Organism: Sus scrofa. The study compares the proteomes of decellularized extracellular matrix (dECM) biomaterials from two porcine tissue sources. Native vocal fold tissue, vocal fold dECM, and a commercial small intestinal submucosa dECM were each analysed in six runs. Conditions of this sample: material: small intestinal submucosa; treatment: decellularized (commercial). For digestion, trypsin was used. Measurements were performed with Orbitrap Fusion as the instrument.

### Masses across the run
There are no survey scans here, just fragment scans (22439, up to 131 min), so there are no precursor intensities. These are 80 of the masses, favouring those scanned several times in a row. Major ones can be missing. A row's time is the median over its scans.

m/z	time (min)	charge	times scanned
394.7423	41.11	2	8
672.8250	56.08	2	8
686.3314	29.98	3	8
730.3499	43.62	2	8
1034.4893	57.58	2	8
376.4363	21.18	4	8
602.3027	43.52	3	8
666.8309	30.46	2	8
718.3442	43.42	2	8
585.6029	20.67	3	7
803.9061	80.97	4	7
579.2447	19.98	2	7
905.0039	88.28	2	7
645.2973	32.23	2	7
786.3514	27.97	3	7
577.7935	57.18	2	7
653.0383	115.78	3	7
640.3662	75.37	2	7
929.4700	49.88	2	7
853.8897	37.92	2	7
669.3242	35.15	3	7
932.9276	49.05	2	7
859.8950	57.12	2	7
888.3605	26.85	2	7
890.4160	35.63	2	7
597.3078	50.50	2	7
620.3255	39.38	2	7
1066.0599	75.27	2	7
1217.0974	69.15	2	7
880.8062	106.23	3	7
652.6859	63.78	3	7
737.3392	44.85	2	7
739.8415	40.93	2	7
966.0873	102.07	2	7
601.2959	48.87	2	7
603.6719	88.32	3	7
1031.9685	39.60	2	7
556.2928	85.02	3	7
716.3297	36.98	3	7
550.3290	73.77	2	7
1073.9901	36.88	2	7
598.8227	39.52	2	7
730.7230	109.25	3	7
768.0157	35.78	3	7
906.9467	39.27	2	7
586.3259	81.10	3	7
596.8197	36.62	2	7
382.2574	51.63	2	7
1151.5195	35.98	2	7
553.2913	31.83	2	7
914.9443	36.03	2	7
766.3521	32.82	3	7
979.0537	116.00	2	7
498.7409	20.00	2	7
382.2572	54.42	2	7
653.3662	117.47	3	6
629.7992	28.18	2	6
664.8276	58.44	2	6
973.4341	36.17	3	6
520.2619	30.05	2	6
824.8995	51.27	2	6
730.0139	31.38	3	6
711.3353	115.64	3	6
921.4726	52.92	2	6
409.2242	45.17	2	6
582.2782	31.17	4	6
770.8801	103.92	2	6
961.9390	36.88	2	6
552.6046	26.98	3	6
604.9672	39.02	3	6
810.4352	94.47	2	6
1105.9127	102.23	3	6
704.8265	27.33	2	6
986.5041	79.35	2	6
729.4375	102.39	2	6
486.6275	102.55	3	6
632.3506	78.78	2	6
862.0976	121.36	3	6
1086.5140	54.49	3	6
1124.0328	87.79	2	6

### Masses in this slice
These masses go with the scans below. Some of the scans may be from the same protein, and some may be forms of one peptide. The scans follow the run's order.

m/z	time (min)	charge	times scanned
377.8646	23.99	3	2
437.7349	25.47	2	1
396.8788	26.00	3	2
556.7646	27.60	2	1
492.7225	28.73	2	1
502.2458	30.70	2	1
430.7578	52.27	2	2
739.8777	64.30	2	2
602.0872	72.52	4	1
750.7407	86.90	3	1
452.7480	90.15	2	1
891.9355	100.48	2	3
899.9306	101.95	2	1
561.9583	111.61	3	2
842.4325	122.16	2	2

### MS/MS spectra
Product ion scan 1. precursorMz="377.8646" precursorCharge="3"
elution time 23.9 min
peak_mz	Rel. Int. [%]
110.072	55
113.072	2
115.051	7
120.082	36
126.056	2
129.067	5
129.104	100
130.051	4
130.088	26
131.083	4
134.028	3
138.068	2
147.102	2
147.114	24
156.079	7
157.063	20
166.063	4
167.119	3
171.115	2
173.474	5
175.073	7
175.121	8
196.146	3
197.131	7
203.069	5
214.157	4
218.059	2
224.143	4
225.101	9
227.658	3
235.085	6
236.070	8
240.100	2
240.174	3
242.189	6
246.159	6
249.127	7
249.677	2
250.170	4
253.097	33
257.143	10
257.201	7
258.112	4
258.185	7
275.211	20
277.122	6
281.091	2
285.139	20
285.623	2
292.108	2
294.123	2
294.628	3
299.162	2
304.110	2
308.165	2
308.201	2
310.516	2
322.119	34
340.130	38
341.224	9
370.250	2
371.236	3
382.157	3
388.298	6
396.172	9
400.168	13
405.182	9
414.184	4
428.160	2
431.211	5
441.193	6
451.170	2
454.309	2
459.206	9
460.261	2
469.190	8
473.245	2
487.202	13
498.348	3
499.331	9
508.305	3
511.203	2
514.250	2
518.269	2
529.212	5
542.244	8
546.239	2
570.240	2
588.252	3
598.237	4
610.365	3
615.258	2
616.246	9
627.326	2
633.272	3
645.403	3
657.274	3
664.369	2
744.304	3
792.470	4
Best hit: SDHFEQIKK - 99%
Peak identities:
- y(1), 147.114
- y(2), 275.211
- y(3), 388.298
- y(5), 645.403
- y(6), 792.470
- y(7) 3+, 310.516
- b(2), 203.069
- b(3), 340.130
- b(4), 487.202
- b(5), 616.246
- b(6), 744.304
- y(1)-H2O, 129.104
- y(1)-NH3, 130.088
- y(2)-H2O, 257.201
- y(2)-NH3, 258.185
- y(4)-H2O, 498.348
- y(4)-NH3, 499.331
- y(4)-NH3 2+, 250.170
- b(3)-H2O, 322.119
- b(4)-H2O, 469.190
- b(5)-H2O, 598.237
- a(2), 175.073
- a(4), 459.206
- a(5), 588.252
- int. QIK, 370.250
- int. HFE-H2O, 396.172
- int. DHF, 400.168
- int. FEQ, 405.182
- int. HFE, 414.184
- int. FEQI, 518.269
- int. DHFE, 529.212
- int. HFEQ, 542.244
- imm(H), 110.072
- imm(F), 120.082

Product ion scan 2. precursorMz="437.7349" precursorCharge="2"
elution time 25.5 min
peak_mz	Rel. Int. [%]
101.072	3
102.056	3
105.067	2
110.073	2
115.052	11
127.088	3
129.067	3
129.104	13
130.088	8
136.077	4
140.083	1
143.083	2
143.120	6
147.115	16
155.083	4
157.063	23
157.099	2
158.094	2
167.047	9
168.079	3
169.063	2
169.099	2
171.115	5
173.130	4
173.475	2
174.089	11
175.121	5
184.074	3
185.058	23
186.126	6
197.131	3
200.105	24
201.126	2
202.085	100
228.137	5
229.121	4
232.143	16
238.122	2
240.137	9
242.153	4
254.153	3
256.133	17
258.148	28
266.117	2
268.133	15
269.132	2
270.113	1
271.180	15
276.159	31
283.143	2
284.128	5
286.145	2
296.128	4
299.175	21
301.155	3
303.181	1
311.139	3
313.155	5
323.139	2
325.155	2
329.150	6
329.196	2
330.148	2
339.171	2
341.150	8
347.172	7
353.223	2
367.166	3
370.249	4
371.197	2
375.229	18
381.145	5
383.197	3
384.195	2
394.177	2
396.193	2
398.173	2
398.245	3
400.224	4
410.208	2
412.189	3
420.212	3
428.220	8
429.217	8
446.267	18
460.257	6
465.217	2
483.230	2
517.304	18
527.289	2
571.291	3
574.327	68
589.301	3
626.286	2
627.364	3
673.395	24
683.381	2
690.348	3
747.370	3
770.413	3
Best hit: SNVGAAVEK - 99%
Peak identities:
- y(1), 147.115
- y(2), 276.159
- y(3), 375.229
- y(4), 446.267
- y(5), 517.304
- y(6), 574.327
- y(7), 673.395
- b(2), 202.085
- b(3), 301.155
- b(5), 429.217
- y(1)-H2O, 129.104
- y(1)-NH3, 130.088
- y(2)-H2O, 258.148
- y(8)-NH3, 770.413
- b(2)-H2O, 184.074
- b(2)-NH3, 185.058
- b(3)-H2O, 283.143
- b(3)-NH3, 284.128
- b(4)-NH3, 341.150
- b(5)-NH3, 412.189
- b(6)-NH3, 483.230
- a(2), 174.089
- int. GA-CO, 101.072
- int. GA, 129.067
- int. AA, 143.083
- int. AV-CO, 143.120
- int. VG, 157.099
- int. AV, 171.115
- int. GAA, 200.105
- int. VE-CO, 201.126
- int. VGA, 228.137
- int. VE, 229.121
- int. AAV, 242.153
- int. VGAA, 299.175
- int. AAVE, 371.197
- imm(E), 102.056

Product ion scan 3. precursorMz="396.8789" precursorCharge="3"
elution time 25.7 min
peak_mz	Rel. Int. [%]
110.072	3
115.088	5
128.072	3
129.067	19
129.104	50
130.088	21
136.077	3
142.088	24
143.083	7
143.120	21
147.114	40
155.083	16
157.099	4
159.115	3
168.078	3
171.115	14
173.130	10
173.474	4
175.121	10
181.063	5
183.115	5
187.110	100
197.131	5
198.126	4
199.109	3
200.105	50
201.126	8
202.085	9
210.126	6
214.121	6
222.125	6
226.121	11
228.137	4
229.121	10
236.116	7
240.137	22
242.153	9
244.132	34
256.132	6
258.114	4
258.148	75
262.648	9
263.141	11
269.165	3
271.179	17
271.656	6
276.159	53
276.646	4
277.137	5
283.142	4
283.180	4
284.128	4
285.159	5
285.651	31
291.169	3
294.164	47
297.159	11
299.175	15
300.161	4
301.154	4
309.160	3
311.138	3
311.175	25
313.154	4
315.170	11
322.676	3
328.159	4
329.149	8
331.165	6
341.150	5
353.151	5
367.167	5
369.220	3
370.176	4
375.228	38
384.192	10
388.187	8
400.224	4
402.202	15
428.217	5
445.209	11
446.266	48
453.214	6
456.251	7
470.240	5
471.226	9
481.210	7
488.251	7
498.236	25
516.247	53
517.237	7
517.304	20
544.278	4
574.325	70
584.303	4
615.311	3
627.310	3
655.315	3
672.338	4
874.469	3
Relative to scan 2, the neutral mass is about 314.16 Da heavier. Recurring here: that scan's y(1), y(2), y(3), y(4), y(5) and y(6). Moved by the same mass: that scan's b(2) to 516.247 (b(5) here), b(3) to 615.311 (b(6) here).
Best hit: AGK(+58.01)SNVGAAVEK - 75%; else other - 25%
Peak identities:
- y(1), 147.114
- y(2), 276.159
- y(3), 375.228
- y(4), 446.266
- y(5), 517.304
- y(6), 574.325
- y(9), 874.469
- b(2), 129.067
- b(3), 315.170
- b(4), 402.202
- b(5), 516.247
- b(6), 615.311
- b(7), 672.338
- y(1)-H2O, 129.104
- y(1)-NH3, 130.088
- y(2)-H2O, 258.148
- b(3)-H2O, 297.159
- b(4)-H2O, 384.192
- b(5)-H2O, 498.236
- b(7)-NH3, 655.315
- b(7)-NH3 2+, 328.159
- a(5), 488.251
- int. GAA, 200.105
- int. VGA, 228.137
- int. AAV, 242.153
- int. SNV-H2O, 283.142
- int. VGAA, 299.175
- int. AVE, 300.161
- int. SNV, 301.154
- int. GK(+58.01)S-H2O, 313.154
- int. GK(+58.01)S, 331.165
- int. K(+58.01)SN-H2O, 370.176
- int. K(+58.01)SN, 388.187
- int. GK(+58.01)SN, 445.209

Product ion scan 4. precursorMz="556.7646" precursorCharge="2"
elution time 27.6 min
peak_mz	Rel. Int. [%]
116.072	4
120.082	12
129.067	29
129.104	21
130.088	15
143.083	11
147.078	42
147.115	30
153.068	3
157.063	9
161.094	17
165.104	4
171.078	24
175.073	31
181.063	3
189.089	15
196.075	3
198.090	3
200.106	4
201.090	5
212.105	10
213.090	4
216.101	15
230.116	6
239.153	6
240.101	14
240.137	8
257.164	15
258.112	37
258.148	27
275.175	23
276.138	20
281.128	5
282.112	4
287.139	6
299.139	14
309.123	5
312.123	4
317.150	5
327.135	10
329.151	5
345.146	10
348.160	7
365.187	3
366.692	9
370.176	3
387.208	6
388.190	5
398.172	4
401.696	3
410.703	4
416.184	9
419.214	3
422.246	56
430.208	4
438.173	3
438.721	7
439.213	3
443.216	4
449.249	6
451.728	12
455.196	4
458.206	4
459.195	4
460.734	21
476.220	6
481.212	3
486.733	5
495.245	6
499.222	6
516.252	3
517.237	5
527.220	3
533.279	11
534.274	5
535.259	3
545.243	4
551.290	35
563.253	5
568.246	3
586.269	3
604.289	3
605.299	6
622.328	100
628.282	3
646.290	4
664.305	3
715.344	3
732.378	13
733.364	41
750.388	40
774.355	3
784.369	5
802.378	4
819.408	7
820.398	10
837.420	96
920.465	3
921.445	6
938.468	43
Best hit: SSTSQAEFQK - 99%
Peak identities:
- y(1), 147.115
- y(2), 275.175
- y(3), 422.246
- y(4), 551.290
- y(5), 622.328
- y(6), 750.388
- y(7), 837.420
- y(7) 2+, 419.214
- y(8), 938.468
- b(2), 175.073
- y(1)-H2O, 129.104
- y(1)-NH3, 130.088
- y(2)-H2O, 257.164
- y(2)-NH3, 258.148
- y(4)-H2O, 533.279
- y(5)-NH3, 605.299
- y(6)-H2O, 732.378
- y(6)-NH3, 733.364
- y(6)-H2O 2+, 366.692
- y(7)-H2O, 819.408
- y(7)-NH3, 820.398
- y(7)-NH3 2+, 410.703
- y(8)-H2O, 920.465
- y(8)-NH3, 921.445
- y(8)-H2O 2+, 460.734
- b(2)-H2O, 157.063
- b(3)-H2O, 258.112
- b(4)-H2O, 345.146
- a(2), 147.078
- int. ST-CO, 161.094
- int. ST-H2O, 171.078
- int. ST, 189.089
- int. SQ-H2O, 198.090
- int. QA, 200.106
- int. AE, 201.090
- int. SQ, 216.101
- int. FQ, 276.138
- int. SQA, 287.139
- int. TSQ-H2O, 299.139
- int. TSQ, 317.150
- int. QAE, 329.151
- int. AEF, 348.160
- int. TSQA, 388.190
- int. SQAE, 416.184
- int. QAEF, 476.220
- imm(F), 120.082

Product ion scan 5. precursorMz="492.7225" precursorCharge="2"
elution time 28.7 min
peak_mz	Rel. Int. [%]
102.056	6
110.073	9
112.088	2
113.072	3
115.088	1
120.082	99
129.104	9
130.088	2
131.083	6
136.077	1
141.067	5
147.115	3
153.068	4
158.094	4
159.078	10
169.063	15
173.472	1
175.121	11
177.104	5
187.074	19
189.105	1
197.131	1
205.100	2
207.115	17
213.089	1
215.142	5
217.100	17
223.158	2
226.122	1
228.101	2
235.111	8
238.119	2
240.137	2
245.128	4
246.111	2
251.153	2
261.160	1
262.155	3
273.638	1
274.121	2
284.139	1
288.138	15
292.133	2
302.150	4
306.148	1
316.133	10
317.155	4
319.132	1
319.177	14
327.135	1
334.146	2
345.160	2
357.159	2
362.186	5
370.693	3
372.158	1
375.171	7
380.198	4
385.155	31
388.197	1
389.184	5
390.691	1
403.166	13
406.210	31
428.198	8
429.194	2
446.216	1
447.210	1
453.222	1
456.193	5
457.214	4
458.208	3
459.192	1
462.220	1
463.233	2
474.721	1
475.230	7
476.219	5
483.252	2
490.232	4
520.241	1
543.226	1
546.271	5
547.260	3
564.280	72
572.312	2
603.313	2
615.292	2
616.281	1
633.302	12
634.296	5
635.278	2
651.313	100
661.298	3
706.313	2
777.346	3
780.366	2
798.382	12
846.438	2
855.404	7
Best hit: EGFSASSGSR - 99%
Peak identities:
- y(1), 175.121
- y(2), 262.155
- y(3), 319.177
- y(4), 406.210
- y(6), 564.280
- y(7), 651.313
- y(8), 798.382
- y(9), 855.404
- b(2), 187.074
- b(3), 334.146
- y(1)-NH3, 158.094
- y(2)-NH3, 245.128
- y(3)-NH3, 302.150
- y(4)-H2O, 388.197
- y(4)-NH3, 389.184
- y(5)-H2O, 475.230
- y(5)-NH3, 476.219
- y(5)-H2O 2+, 238.119
- y(6)-H2O, 546.271
- y(6)-H2O 2+, 273.638
- y(7)-H2O, 633.302
- y(7)-H2O 2+, 317.155
- y(8)-H2O, 780.366
- y(8)-H2O 2+, 390.691
- b(2)-H2O, 169.063
- b(3)-H2O, 316.133
- b(4)-H2O, 403.166
- a(1), 102.056
- a(2), 159.078
- a(3), 306.148
- int. GF-CO, 177.104
- int. GF, 205.100
- int. FS-CO, 207.115
- int. FS-H2O, 217.100
- int. SAS-H2O, 228.101
- int. FS, 235.111
- int. SAS, 246.111
- int. GFS-H2O, 274.121
- int. GFS, 292.133
- imm(R-NH3), 112.088
- imm(F), 120.082

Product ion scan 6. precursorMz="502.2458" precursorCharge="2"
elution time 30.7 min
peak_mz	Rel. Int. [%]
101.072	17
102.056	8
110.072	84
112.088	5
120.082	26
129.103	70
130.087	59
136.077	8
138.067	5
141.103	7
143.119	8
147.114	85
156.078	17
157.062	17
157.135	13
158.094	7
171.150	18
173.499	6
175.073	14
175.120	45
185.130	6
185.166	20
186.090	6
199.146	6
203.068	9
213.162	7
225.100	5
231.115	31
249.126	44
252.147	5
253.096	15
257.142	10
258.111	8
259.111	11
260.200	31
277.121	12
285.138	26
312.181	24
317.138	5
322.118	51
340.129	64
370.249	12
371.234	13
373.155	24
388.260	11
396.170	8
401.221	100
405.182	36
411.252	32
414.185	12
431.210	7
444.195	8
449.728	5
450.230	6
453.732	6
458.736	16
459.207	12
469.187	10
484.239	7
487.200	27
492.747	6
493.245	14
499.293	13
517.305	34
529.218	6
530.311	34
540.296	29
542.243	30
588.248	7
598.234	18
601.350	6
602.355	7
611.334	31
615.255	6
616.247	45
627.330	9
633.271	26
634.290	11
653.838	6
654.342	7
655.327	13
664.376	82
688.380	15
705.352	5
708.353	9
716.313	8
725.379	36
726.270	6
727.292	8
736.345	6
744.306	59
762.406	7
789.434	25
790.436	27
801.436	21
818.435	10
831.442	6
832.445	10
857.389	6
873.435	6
Compared with scan 1, this peptide measures about 128.09 Da lighter. Shared peaks include that scan's b(2), b(3), b(4), b(5), b(6) and y(1). Shifted by that mass: that scan's y(3) to 260.200 (y(2) here), y(5) to 517.305 (y(4) here), y(6) to 664.376 (y(5) here).
Best hit: SDHFEQIK - 99%
Peak identities:
- y(1), 147.114
- y(2), 260.200
- y(3), 388.260
- y(4), 517.305
- y(5), 664.376
- y(6), 801.436
- y(6) 2+, 401.221
- y(7) 2+, 458.736
- b(2), 203.068
- b(3), 340.129
- b(4), 487.200
- b(5), 616.247
- b(6), 744.306
- b(7), 857.389
- y(1)-H2O, 129.103
- y(1)-NH3, 130.087
- y(3)-H2O, 370.249
- y(3)-NH3, 371.234
- y(4)-H2O, 499.293
- y(7)-H2O 2+, 449.728
- b(3)-H2O, 322.118
- b(4)-H2O, 469.187
- b(5)-H2O, 598.234
- a(2), 175.073
- a(4), 459.207
- a(5), 588.248
- a(6), 716.313
- parent-H2O 2+, 493.245
- int. DH-CO, 225.100
- int. FE-CO, 249.126
- int. DH, 253.096
- int. HF-CO, 257.142
- int. EQ, 258.111
- int. FE-H2O, 259.111
- int. FE, 277.121
- int. HF, 285.138
- int. HFE-H2O, 396.170
- int. FEQ, 405.182
- int. HFE, 414.185
- int. HFEQ, 542.243
- imm(Q), 101.072
- imm(E), 102.056
- imm(H), 110.072
- imm(F), 120.082
- y(7)-H2O 2+ isotope, 450.230

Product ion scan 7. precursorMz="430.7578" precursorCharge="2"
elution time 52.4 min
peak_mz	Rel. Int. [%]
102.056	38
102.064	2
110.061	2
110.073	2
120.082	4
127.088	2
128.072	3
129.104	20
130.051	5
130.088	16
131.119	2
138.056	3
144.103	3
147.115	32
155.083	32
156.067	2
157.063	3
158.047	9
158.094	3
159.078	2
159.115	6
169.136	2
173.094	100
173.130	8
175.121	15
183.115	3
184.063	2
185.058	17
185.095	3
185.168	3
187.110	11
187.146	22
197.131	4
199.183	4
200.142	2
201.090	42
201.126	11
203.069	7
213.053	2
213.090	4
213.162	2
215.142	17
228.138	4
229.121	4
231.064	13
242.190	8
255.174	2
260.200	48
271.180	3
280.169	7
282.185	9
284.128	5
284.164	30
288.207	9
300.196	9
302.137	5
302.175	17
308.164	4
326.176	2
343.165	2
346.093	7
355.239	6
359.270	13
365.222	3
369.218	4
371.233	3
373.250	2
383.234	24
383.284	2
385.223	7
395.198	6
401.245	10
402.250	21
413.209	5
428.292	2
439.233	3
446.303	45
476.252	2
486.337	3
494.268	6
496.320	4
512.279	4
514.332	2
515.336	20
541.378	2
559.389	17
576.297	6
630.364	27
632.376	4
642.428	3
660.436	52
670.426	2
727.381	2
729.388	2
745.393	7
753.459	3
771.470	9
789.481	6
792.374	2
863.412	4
Best hit: AETLSVLK - 99%
Peak identities:
- y(1), 147.115
- y(2), 260.200
- y(3), 359.270
- y(4), 446.303
- y(5), 559.389
- y(6), 660.436
- y(7), 789.481
- b(2), 201.090
- b(3), 302.137
- y(1)-H2O, 129.104
- y(1)-NH3, 130.088
- y(2)-H2O, 242.190
- y(4)-H2O, 428.292
- y(4)-NH3 2+, 215.142
- y(5)-H2O, 541.378
- y(6)-H2O, 642.428
- y(7)-H2O, 771.470
- b(3)-H2O, 284.128
- a(2), 173.094
- int. SV-CO, 159.115
- int. VL-CO, 185.168
- int. SV, 187.110
- int. VL, 213.162
- int. LSV-H2O, 282.185
- int. TLS-H2O, 284.164
- int. LSV, 300.196
- int. TLS, 302.175
- int. TLSV, 401.245
- imm(E), 102.056
Likely interfering peptide: LSIIATDHTYR, charge 3, m/z 430.57; its peaks: y(1) 175.121, b(2) 201.126, y(3) 439.233, y(4) 576.297, y(6) 792.374, y(7) 863.412

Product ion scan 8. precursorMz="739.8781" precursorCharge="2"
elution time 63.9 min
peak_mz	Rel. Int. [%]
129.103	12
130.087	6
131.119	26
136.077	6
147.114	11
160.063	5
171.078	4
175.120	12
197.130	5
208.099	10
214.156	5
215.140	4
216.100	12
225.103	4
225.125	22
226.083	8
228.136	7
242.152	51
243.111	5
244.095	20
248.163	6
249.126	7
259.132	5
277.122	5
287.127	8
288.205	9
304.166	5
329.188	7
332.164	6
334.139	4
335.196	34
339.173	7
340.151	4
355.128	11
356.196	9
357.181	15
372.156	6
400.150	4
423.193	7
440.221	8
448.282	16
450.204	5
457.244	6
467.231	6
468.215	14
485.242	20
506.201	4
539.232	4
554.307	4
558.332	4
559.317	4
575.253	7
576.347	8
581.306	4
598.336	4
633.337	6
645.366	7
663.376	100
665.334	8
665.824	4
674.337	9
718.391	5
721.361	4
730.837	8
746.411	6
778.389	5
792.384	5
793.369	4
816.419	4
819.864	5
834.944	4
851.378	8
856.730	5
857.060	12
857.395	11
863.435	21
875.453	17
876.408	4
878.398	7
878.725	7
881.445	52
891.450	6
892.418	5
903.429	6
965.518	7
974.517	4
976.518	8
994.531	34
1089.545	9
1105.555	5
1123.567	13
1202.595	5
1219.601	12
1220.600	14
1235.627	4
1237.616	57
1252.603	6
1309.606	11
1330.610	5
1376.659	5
Best hit: LQNEIW(+31.99)SQISTK - 90%
Peak identities:
- y(1), 147.114
- y(2), 248.163
- y(3), 335.196
- y(4), 448.282
- y(5), 576.347
- y(6), 663.376
- y(7), 881.445
- y(8), 994.531
- y(9), 1123.567
- y(10), 1237.616
- b(2), 242.152
- b(3), 356.196
- b(4), 485.242
- b(7), 903.429
- y(1)-H2O, 129.103
- y(1)-NH3, 130.087
- y(5)-H2O, 558.332
- y(5)-NH3, 559.317
- y(6)-H2O, 645.366
- y(7)-H2O, 863.435
- y(8)-H2O, 976.518
- y(9)-H2O, 1105.555
- y(10)-H2O, 1219.601
- y(10)-NH3, 1220.600
- y(11)-H2O 2+, 674.337
- b(2)-NH3, 225.125
- b(3)-NH3, 339.173
- b(4)-H2O, 467.231
- b(4)-NH3, 468.215
- a(2), 214.156
- a(4), 457.244
- int. SQ, 216.100
- int. NE-H2O, 226.083
- int. QN, 243.111
- int. NE, 244.095
- int. IW(+31.99)-CO, 304.166
- int. SQI, 329.188
- int. IW(+31.99), 332.164
- int. NEI, 357.181
- int. QNE, 372.156
- int. NEIW(+31.99), 575.253

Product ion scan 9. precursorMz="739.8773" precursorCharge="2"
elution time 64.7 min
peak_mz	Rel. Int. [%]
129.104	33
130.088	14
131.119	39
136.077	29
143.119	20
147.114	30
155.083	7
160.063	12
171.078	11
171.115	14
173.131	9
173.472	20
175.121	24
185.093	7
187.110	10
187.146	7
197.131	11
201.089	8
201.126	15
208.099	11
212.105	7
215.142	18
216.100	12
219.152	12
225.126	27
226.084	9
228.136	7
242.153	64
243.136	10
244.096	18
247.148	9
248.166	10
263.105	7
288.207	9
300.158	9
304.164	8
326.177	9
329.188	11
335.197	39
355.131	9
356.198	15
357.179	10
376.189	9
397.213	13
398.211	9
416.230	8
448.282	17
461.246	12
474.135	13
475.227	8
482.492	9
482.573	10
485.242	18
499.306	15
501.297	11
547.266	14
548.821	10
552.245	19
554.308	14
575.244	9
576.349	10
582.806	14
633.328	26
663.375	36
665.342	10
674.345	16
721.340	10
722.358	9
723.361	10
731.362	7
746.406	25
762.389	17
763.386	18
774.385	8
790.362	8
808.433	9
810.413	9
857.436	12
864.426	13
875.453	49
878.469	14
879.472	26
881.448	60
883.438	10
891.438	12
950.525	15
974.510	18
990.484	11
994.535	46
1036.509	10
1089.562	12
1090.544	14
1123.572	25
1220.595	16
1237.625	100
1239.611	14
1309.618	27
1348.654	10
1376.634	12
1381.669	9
The same precursor as scan 8. Shared peaks include that scan's y(3), y(4), y(5), y(6), y(7), y(8), y(9) and y(10).
Best hit: LQNEIW(+31.99)SQISTK - 90%
Peak identities:
- y(1), 147.114
- y(2), 248.166
- y(3), 335.197
- y(4), 448.282
- y(5), 576.349
- y(6), 663.375
- y(7), 881.448
- y(8), 994.535
- y(9), 1123.572
- y(10), 1237.625
- b(2), 242.153
- b(3), 356.198
- b(4), 485.242
- y(1)-H2O, 129.104
- y(1)-NH3, 130.088
- y(7)-NH3, 864.426
- y(10)-NH3, 1220.595
- y(11)-NH3, 1348.654
- y(11)-H2O 2+, 674.345
- b(2)-NH3, 225.126
- int. SQI, 329.188
- int. NEI, 357.179

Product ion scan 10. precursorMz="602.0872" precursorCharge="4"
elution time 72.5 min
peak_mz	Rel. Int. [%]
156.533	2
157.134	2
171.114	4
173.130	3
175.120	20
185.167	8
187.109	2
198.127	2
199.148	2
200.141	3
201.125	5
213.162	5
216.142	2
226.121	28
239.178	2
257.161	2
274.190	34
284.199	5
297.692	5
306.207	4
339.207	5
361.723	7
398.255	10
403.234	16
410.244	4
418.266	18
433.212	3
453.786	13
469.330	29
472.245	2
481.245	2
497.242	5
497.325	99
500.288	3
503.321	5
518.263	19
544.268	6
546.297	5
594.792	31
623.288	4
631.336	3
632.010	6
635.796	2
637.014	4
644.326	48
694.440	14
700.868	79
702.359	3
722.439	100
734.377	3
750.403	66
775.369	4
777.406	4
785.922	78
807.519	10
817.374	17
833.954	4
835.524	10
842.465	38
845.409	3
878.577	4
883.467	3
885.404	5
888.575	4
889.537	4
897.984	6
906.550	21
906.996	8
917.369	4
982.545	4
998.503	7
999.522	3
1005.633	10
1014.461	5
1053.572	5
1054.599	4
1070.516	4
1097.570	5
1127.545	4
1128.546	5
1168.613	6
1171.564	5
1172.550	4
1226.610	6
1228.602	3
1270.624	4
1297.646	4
Best hit: RALGVPQIAVLVTNRPSDDEVR - 99%
Peak identities:
- y(1), 175.120
- y(2), 274.190
- y(3), 403.234
- y(4), 518.263
- y(7), 817.374
- y(9) 2+, 544.268
- y(10) 2+, 594.792
- y(11) 2+, 644.326
- y(12) 2+, 700.868
- y(13) 2+, 750.403
- y(14) 2+, 785.922
- y(15) 2+, 842.465
- y(17) 3+, 637.014
- b(4), 398.255
- b(5), 497.325
- b(6) 2+, 297.692
- b(7), 722.439
- b(7) 2+, 361.723
- b(8), 835.524
- b(8) 2+, 418.266
- b(9) 2+, 453.786
- b(10), 1005.633
- b(10) 2+, 503.321
- y(2)-NH3, 257.161
- y(11)-NH3, 1270.624
- y(14)-NH3 2+, 777.406
- y(15)-NH3 2+, 833.954
- y(16)-NH3 2+, 897.984
- b(9)-NH3, 889.537
- a(5), 469.330
- a(7), 694.440
- int. LG, 171.114
- int. VT-CO, 173.130
- int. VL-CO, 185.167
- int. PQ-CO, 198.127
- int. VT, 201.125
- int. VL, 213.162
- int. PQ, 226.121
- int. IAV, 284.199
- int. PQI, 339.207
- int. PQIA, 410.244

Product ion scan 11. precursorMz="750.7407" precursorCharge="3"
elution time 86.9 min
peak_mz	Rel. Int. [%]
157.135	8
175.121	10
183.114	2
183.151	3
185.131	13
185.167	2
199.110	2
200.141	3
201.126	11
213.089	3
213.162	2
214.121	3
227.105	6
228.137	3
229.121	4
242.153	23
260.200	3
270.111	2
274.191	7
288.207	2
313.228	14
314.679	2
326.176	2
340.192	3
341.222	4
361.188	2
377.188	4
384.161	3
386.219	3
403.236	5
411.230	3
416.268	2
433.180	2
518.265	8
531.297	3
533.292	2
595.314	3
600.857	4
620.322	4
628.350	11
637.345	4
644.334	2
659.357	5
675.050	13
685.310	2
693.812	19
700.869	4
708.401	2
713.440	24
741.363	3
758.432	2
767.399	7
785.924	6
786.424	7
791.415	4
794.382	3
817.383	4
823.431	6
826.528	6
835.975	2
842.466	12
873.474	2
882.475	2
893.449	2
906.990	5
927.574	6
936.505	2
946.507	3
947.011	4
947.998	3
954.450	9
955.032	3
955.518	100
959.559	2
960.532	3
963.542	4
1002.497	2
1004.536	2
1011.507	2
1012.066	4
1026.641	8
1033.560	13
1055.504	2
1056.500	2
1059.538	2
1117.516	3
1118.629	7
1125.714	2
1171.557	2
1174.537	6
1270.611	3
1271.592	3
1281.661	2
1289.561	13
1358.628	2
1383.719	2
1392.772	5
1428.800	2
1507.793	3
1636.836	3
Compared with scan 10, the neutral mass is about 155.12 Da lighter. Recurring here: that scan's y(1), y(2), y(3), y(4), y(7), y(12) 2+, y(14) 2+ and y(15) 2+.
Best hit: ALGVPQ(+0.98)IAVLVTNRPSDDEVR - 99%
Peak identities:
- y(1), 175.121
- y(2), 274.191
- y(3), 403.236
- y(4), 518.265
- y(7), 817.383
- y(12) 2+, 700.869
- y(14) 2+, 785.924
- y(15) 2+, 842.466
- y(16) 2+, 906.990
- y(17) 2+, 955.518
- y(19) 2+, 1033.560
- b(2), 185.131
- b(3), 242.153
- b(4), 341.222
- y(10)-NH3, 1171.557
- y(11)-NH3, 1270.611
- y(17)-H2O 2+, 946.507
- a(2), 157.135
- a(4), 313.228
- int. VPQ(+0.98), 326.176
- int. PQ(+0.98)I, 340.192
- int. PQ(+0.98)IA, 411.230
- y(14) 2+ isotope, 786.424
- y(17)-H2O 2+ isotope, 947.011

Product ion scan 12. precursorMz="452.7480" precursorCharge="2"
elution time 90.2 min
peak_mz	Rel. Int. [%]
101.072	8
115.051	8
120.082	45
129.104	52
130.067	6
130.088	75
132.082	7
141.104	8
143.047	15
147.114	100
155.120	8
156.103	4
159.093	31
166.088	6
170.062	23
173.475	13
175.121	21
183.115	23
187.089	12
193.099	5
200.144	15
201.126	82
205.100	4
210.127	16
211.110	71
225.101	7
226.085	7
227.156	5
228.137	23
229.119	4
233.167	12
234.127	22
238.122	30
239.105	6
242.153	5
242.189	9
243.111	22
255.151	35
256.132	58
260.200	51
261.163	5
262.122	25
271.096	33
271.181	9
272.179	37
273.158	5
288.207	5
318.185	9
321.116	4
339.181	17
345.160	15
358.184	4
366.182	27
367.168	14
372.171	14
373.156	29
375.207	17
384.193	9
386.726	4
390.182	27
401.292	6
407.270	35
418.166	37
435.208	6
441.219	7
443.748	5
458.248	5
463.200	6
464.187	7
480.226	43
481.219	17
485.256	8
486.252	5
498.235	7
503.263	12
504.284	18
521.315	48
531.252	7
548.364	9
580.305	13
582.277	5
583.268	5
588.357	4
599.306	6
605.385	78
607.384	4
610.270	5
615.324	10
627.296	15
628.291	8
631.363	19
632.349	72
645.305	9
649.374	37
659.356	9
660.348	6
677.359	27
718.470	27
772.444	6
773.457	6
Best hit: (+27.99)-NLQNFLK - 75%; else other - 25%
Peak identities:
- y(1), 147.114
- y(2), 260.200
- y(3), 407.270
- y(4), 521.315
- y(4) 2+, 261.163
- y(5), 649.374
- b(1), 143.047
- b(2), 256.132
- b(3), 384.193
- b(4), 498.235
- b(5), 645.305
- y(1)-H2O, 129.104
- y(1)-NH3, 130.088
- y(2)-H2O, 242.189
- y(4)-NH3, 504.284
- y(5)-NH3, 632.349
- b(2)-H2O, 238.122
- b(2)-NH3, 239.105
- b(3)-H2O, 366.182
- b(3)-NH3, 367.168
- b(4)-H2O, 480.226
- b(5)-H2O, 627.296
- a(1), 115.051
- a(2), 228.137
- parent-H2O 2+, 443.748
- int. NFL, 375.207
- int. QNF, 390.182
- imm(Q), 101.072
- imm(F), 120.082

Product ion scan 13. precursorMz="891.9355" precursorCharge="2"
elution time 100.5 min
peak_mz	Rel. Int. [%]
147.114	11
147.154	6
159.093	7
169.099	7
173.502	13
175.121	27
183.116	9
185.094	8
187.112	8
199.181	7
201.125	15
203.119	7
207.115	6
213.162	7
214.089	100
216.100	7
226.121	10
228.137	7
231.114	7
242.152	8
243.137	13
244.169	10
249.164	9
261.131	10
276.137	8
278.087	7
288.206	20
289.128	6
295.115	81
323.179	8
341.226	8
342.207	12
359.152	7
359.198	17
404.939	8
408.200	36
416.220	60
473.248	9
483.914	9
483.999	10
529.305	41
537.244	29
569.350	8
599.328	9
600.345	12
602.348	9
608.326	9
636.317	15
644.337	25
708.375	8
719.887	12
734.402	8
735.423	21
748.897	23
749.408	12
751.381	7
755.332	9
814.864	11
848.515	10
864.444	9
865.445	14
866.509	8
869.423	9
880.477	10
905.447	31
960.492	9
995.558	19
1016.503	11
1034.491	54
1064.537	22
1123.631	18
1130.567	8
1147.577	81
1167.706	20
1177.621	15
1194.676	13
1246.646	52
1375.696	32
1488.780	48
Best hit: FM(+15.99)LEVIENFDIGPDK - 99%
Peak identities:
- y(1), 147.114
- y(3), 359.198
- y(4), 416.220
- y(5), 529.305
- y(6), 644.337
- y(8), 905.447
- y(9), 1034.491
- y(10), 1147.577
- y(11), 1246.646
- y(12), 1375.696
- y(13), 1488.780
- b(2), 295.115
- b(3), 408.200
- b(4), 537.244
- b(5), 636.317
- b(2)-CH4SO, 231.114
- b(4)-CH4SO, 473.248
- int. VI, 213.162
- int. LE, 243.137
- int. M(+15.99)L, 261.131
- int. LEV, 342.207

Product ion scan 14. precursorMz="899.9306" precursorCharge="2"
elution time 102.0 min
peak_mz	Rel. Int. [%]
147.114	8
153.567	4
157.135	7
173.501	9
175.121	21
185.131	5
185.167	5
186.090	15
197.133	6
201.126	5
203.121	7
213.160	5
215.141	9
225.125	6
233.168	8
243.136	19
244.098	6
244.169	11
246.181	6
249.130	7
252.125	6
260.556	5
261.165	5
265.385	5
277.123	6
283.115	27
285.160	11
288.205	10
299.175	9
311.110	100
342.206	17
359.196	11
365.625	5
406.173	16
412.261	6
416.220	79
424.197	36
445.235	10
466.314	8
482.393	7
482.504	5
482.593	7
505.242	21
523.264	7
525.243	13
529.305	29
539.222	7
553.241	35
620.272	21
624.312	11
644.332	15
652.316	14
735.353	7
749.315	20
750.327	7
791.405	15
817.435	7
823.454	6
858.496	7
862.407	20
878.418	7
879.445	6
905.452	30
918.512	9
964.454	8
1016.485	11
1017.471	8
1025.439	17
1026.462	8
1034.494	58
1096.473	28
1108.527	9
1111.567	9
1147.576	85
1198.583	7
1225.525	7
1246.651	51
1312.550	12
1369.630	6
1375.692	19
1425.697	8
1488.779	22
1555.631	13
Compared with scan 13, the neutral mass is about 15.99 Da heavier. The peaks in common include that scan's y(5), y(6), y(8), y(9), y(10), y(11), y(12) and y(13). Moved by the same mass: that scan's b(2) to 311.110, b(3) to 424.197, b(4) to 553.241, b(5) to 652.316.
Best hit: FM(+31.99)LEVIENFDIGPDK - 90%
Peak identities:
- y(1), 147.114
- y(3), 359.196
- y(4), 416.220
- y(5), 529.305
- y(6), 644.332
- y(7), 791.405
- y(8), 905.452
- y(9), 1034.494
- y(10), 1147.576
- y(11), 1246.651
- y(12), 1375.692
- y(13), 1488.779
- b(2), 311.110
- b(3), 424.197
- b(4), 553.241
- b(5), 652.316
- y(9)-H2O, 1016.485
- y(9)-NH3, 1017.471
- a(2), 283.115
- a(4), 525.243
- a(5), 624.312
- int. LE-CO, 215.141
- int. LE-H2O, 225.125
- int. LE, 243.136
- int. EN, 244.098
- int. LEV, 342.206
- int. M(+31.99)LE, 406.173
- int. M(+31.99)LEV, 505.242

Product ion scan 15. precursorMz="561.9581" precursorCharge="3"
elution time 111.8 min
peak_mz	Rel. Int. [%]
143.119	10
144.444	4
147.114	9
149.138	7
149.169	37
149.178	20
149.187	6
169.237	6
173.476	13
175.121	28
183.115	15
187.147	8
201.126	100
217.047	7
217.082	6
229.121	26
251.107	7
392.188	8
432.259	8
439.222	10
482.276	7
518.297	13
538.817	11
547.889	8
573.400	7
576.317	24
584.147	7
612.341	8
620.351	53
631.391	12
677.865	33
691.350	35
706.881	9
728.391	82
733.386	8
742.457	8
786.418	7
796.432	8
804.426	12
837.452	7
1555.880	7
Best hit: EVDIYFLIDGSGSIR - 90%
Peak identities:
- y(1), 175.121
- y(4), 432.259
- y(6), 576.317
- y(7), 691.350
- y(8), 804.426
- y(13) 2+, 728.391
- b(2), 229.121
- y(8)-H2O, 786.418
- b(4)-H2O, 439.222
- a(2), 201.126
- int. DIY, 392.188

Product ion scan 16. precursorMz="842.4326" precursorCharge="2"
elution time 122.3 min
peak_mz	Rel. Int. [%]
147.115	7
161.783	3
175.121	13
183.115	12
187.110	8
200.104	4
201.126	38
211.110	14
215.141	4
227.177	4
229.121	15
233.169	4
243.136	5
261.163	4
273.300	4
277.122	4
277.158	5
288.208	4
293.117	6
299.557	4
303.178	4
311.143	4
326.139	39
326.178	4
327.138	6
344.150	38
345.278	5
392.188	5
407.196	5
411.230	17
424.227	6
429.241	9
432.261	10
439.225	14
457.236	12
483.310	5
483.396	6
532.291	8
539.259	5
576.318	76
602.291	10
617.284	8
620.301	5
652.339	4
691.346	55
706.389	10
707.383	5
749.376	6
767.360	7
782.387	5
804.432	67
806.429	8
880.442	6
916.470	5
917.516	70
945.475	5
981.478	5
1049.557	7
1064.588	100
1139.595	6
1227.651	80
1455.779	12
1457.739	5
Same neutral mass as scan 15, in a different charge state, but 11 min later. Shared peaks include scan 15's b(2), y(1), y(4), y(6), y(7) and y(8).
Best hit: EVDIYFLIDGSGSIR - 99%
Peak identities:
- y(1), 175.121
- y(2), 288.208
- y(4), 432.261
- y(6), 576.318
- y(7), 691.346
- y(8), 804.432
- y(9), 917.516
- y(10), 1064.588
- y(11), 1227.651
- y(13), 1455.779
- b(2), 229.121
- b(3), 344.150
- b(4), 457.236
- b(5), 620.301
- b(2)-H2O, 211.110
- b(3)-H2O, 326.139
- b(4)-H2O, 439.225
- b(5)-H2O, 602.291
- a(2), 201.126
- a(4), 429.241
- int. LI, 227.177
- int. FL-CO, 233.169
- int. FL, 261.163
- int. IY, 277.158
- int. YF, 311.143
- int. DIY, 392.188
- int. IYF, 424.227
- int. DIYF, 539.259

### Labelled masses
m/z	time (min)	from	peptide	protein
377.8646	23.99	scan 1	SDHFEQIKK	COL6A5
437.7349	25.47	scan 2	SNVGAAVEK	COL6A5
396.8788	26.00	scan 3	AGK(+58.01)SNVGAAVEK (uncertain)	COL6A5, if the peptide is right
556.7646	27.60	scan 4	SSTSQAEFQK	COL6A5
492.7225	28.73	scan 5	EGFSASSGSR	COL6A5
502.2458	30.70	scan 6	SDHFEQIK	COL6A5
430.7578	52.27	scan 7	AETLSVLK	COL6A5
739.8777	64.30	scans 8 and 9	LQNEIW(+31.99)SQISTK	COL6A5
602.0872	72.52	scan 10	RALGVPQIAVLVTNRPSDDEVR	COL6A5
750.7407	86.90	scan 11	ALGVPQ(+0.98)IAVLVTNRPSDDEVR	COL6A5
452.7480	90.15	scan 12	(+27.99)-NLQNFLK (uncertain)	COL6A5, if the peptide is right
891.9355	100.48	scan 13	FM(+15.99)LEVIENFDIGPDK	COL6A5
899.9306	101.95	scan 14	FM(+31.99)LEVIENFDIGPDK	COL6A5
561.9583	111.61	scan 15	EVDIYFLIDGSGSIR	COL6A5
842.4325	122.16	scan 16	EVDIYFLIDGSGSIR	COL6A5

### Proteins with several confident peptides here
- Scans 1, 2, 4, 5, 6, 7, 8, 9, 10, 11, 13, 14, 15 and 16: 11 peptides of Collagen alpha-5(VI) chain (COL6A5, A0A8D1H7U8). These scans cover residues 278-295, 307-315, 319-350, 408-419 and 435-473 of its 2593 residues. Scans 3 and 12 may belong here too.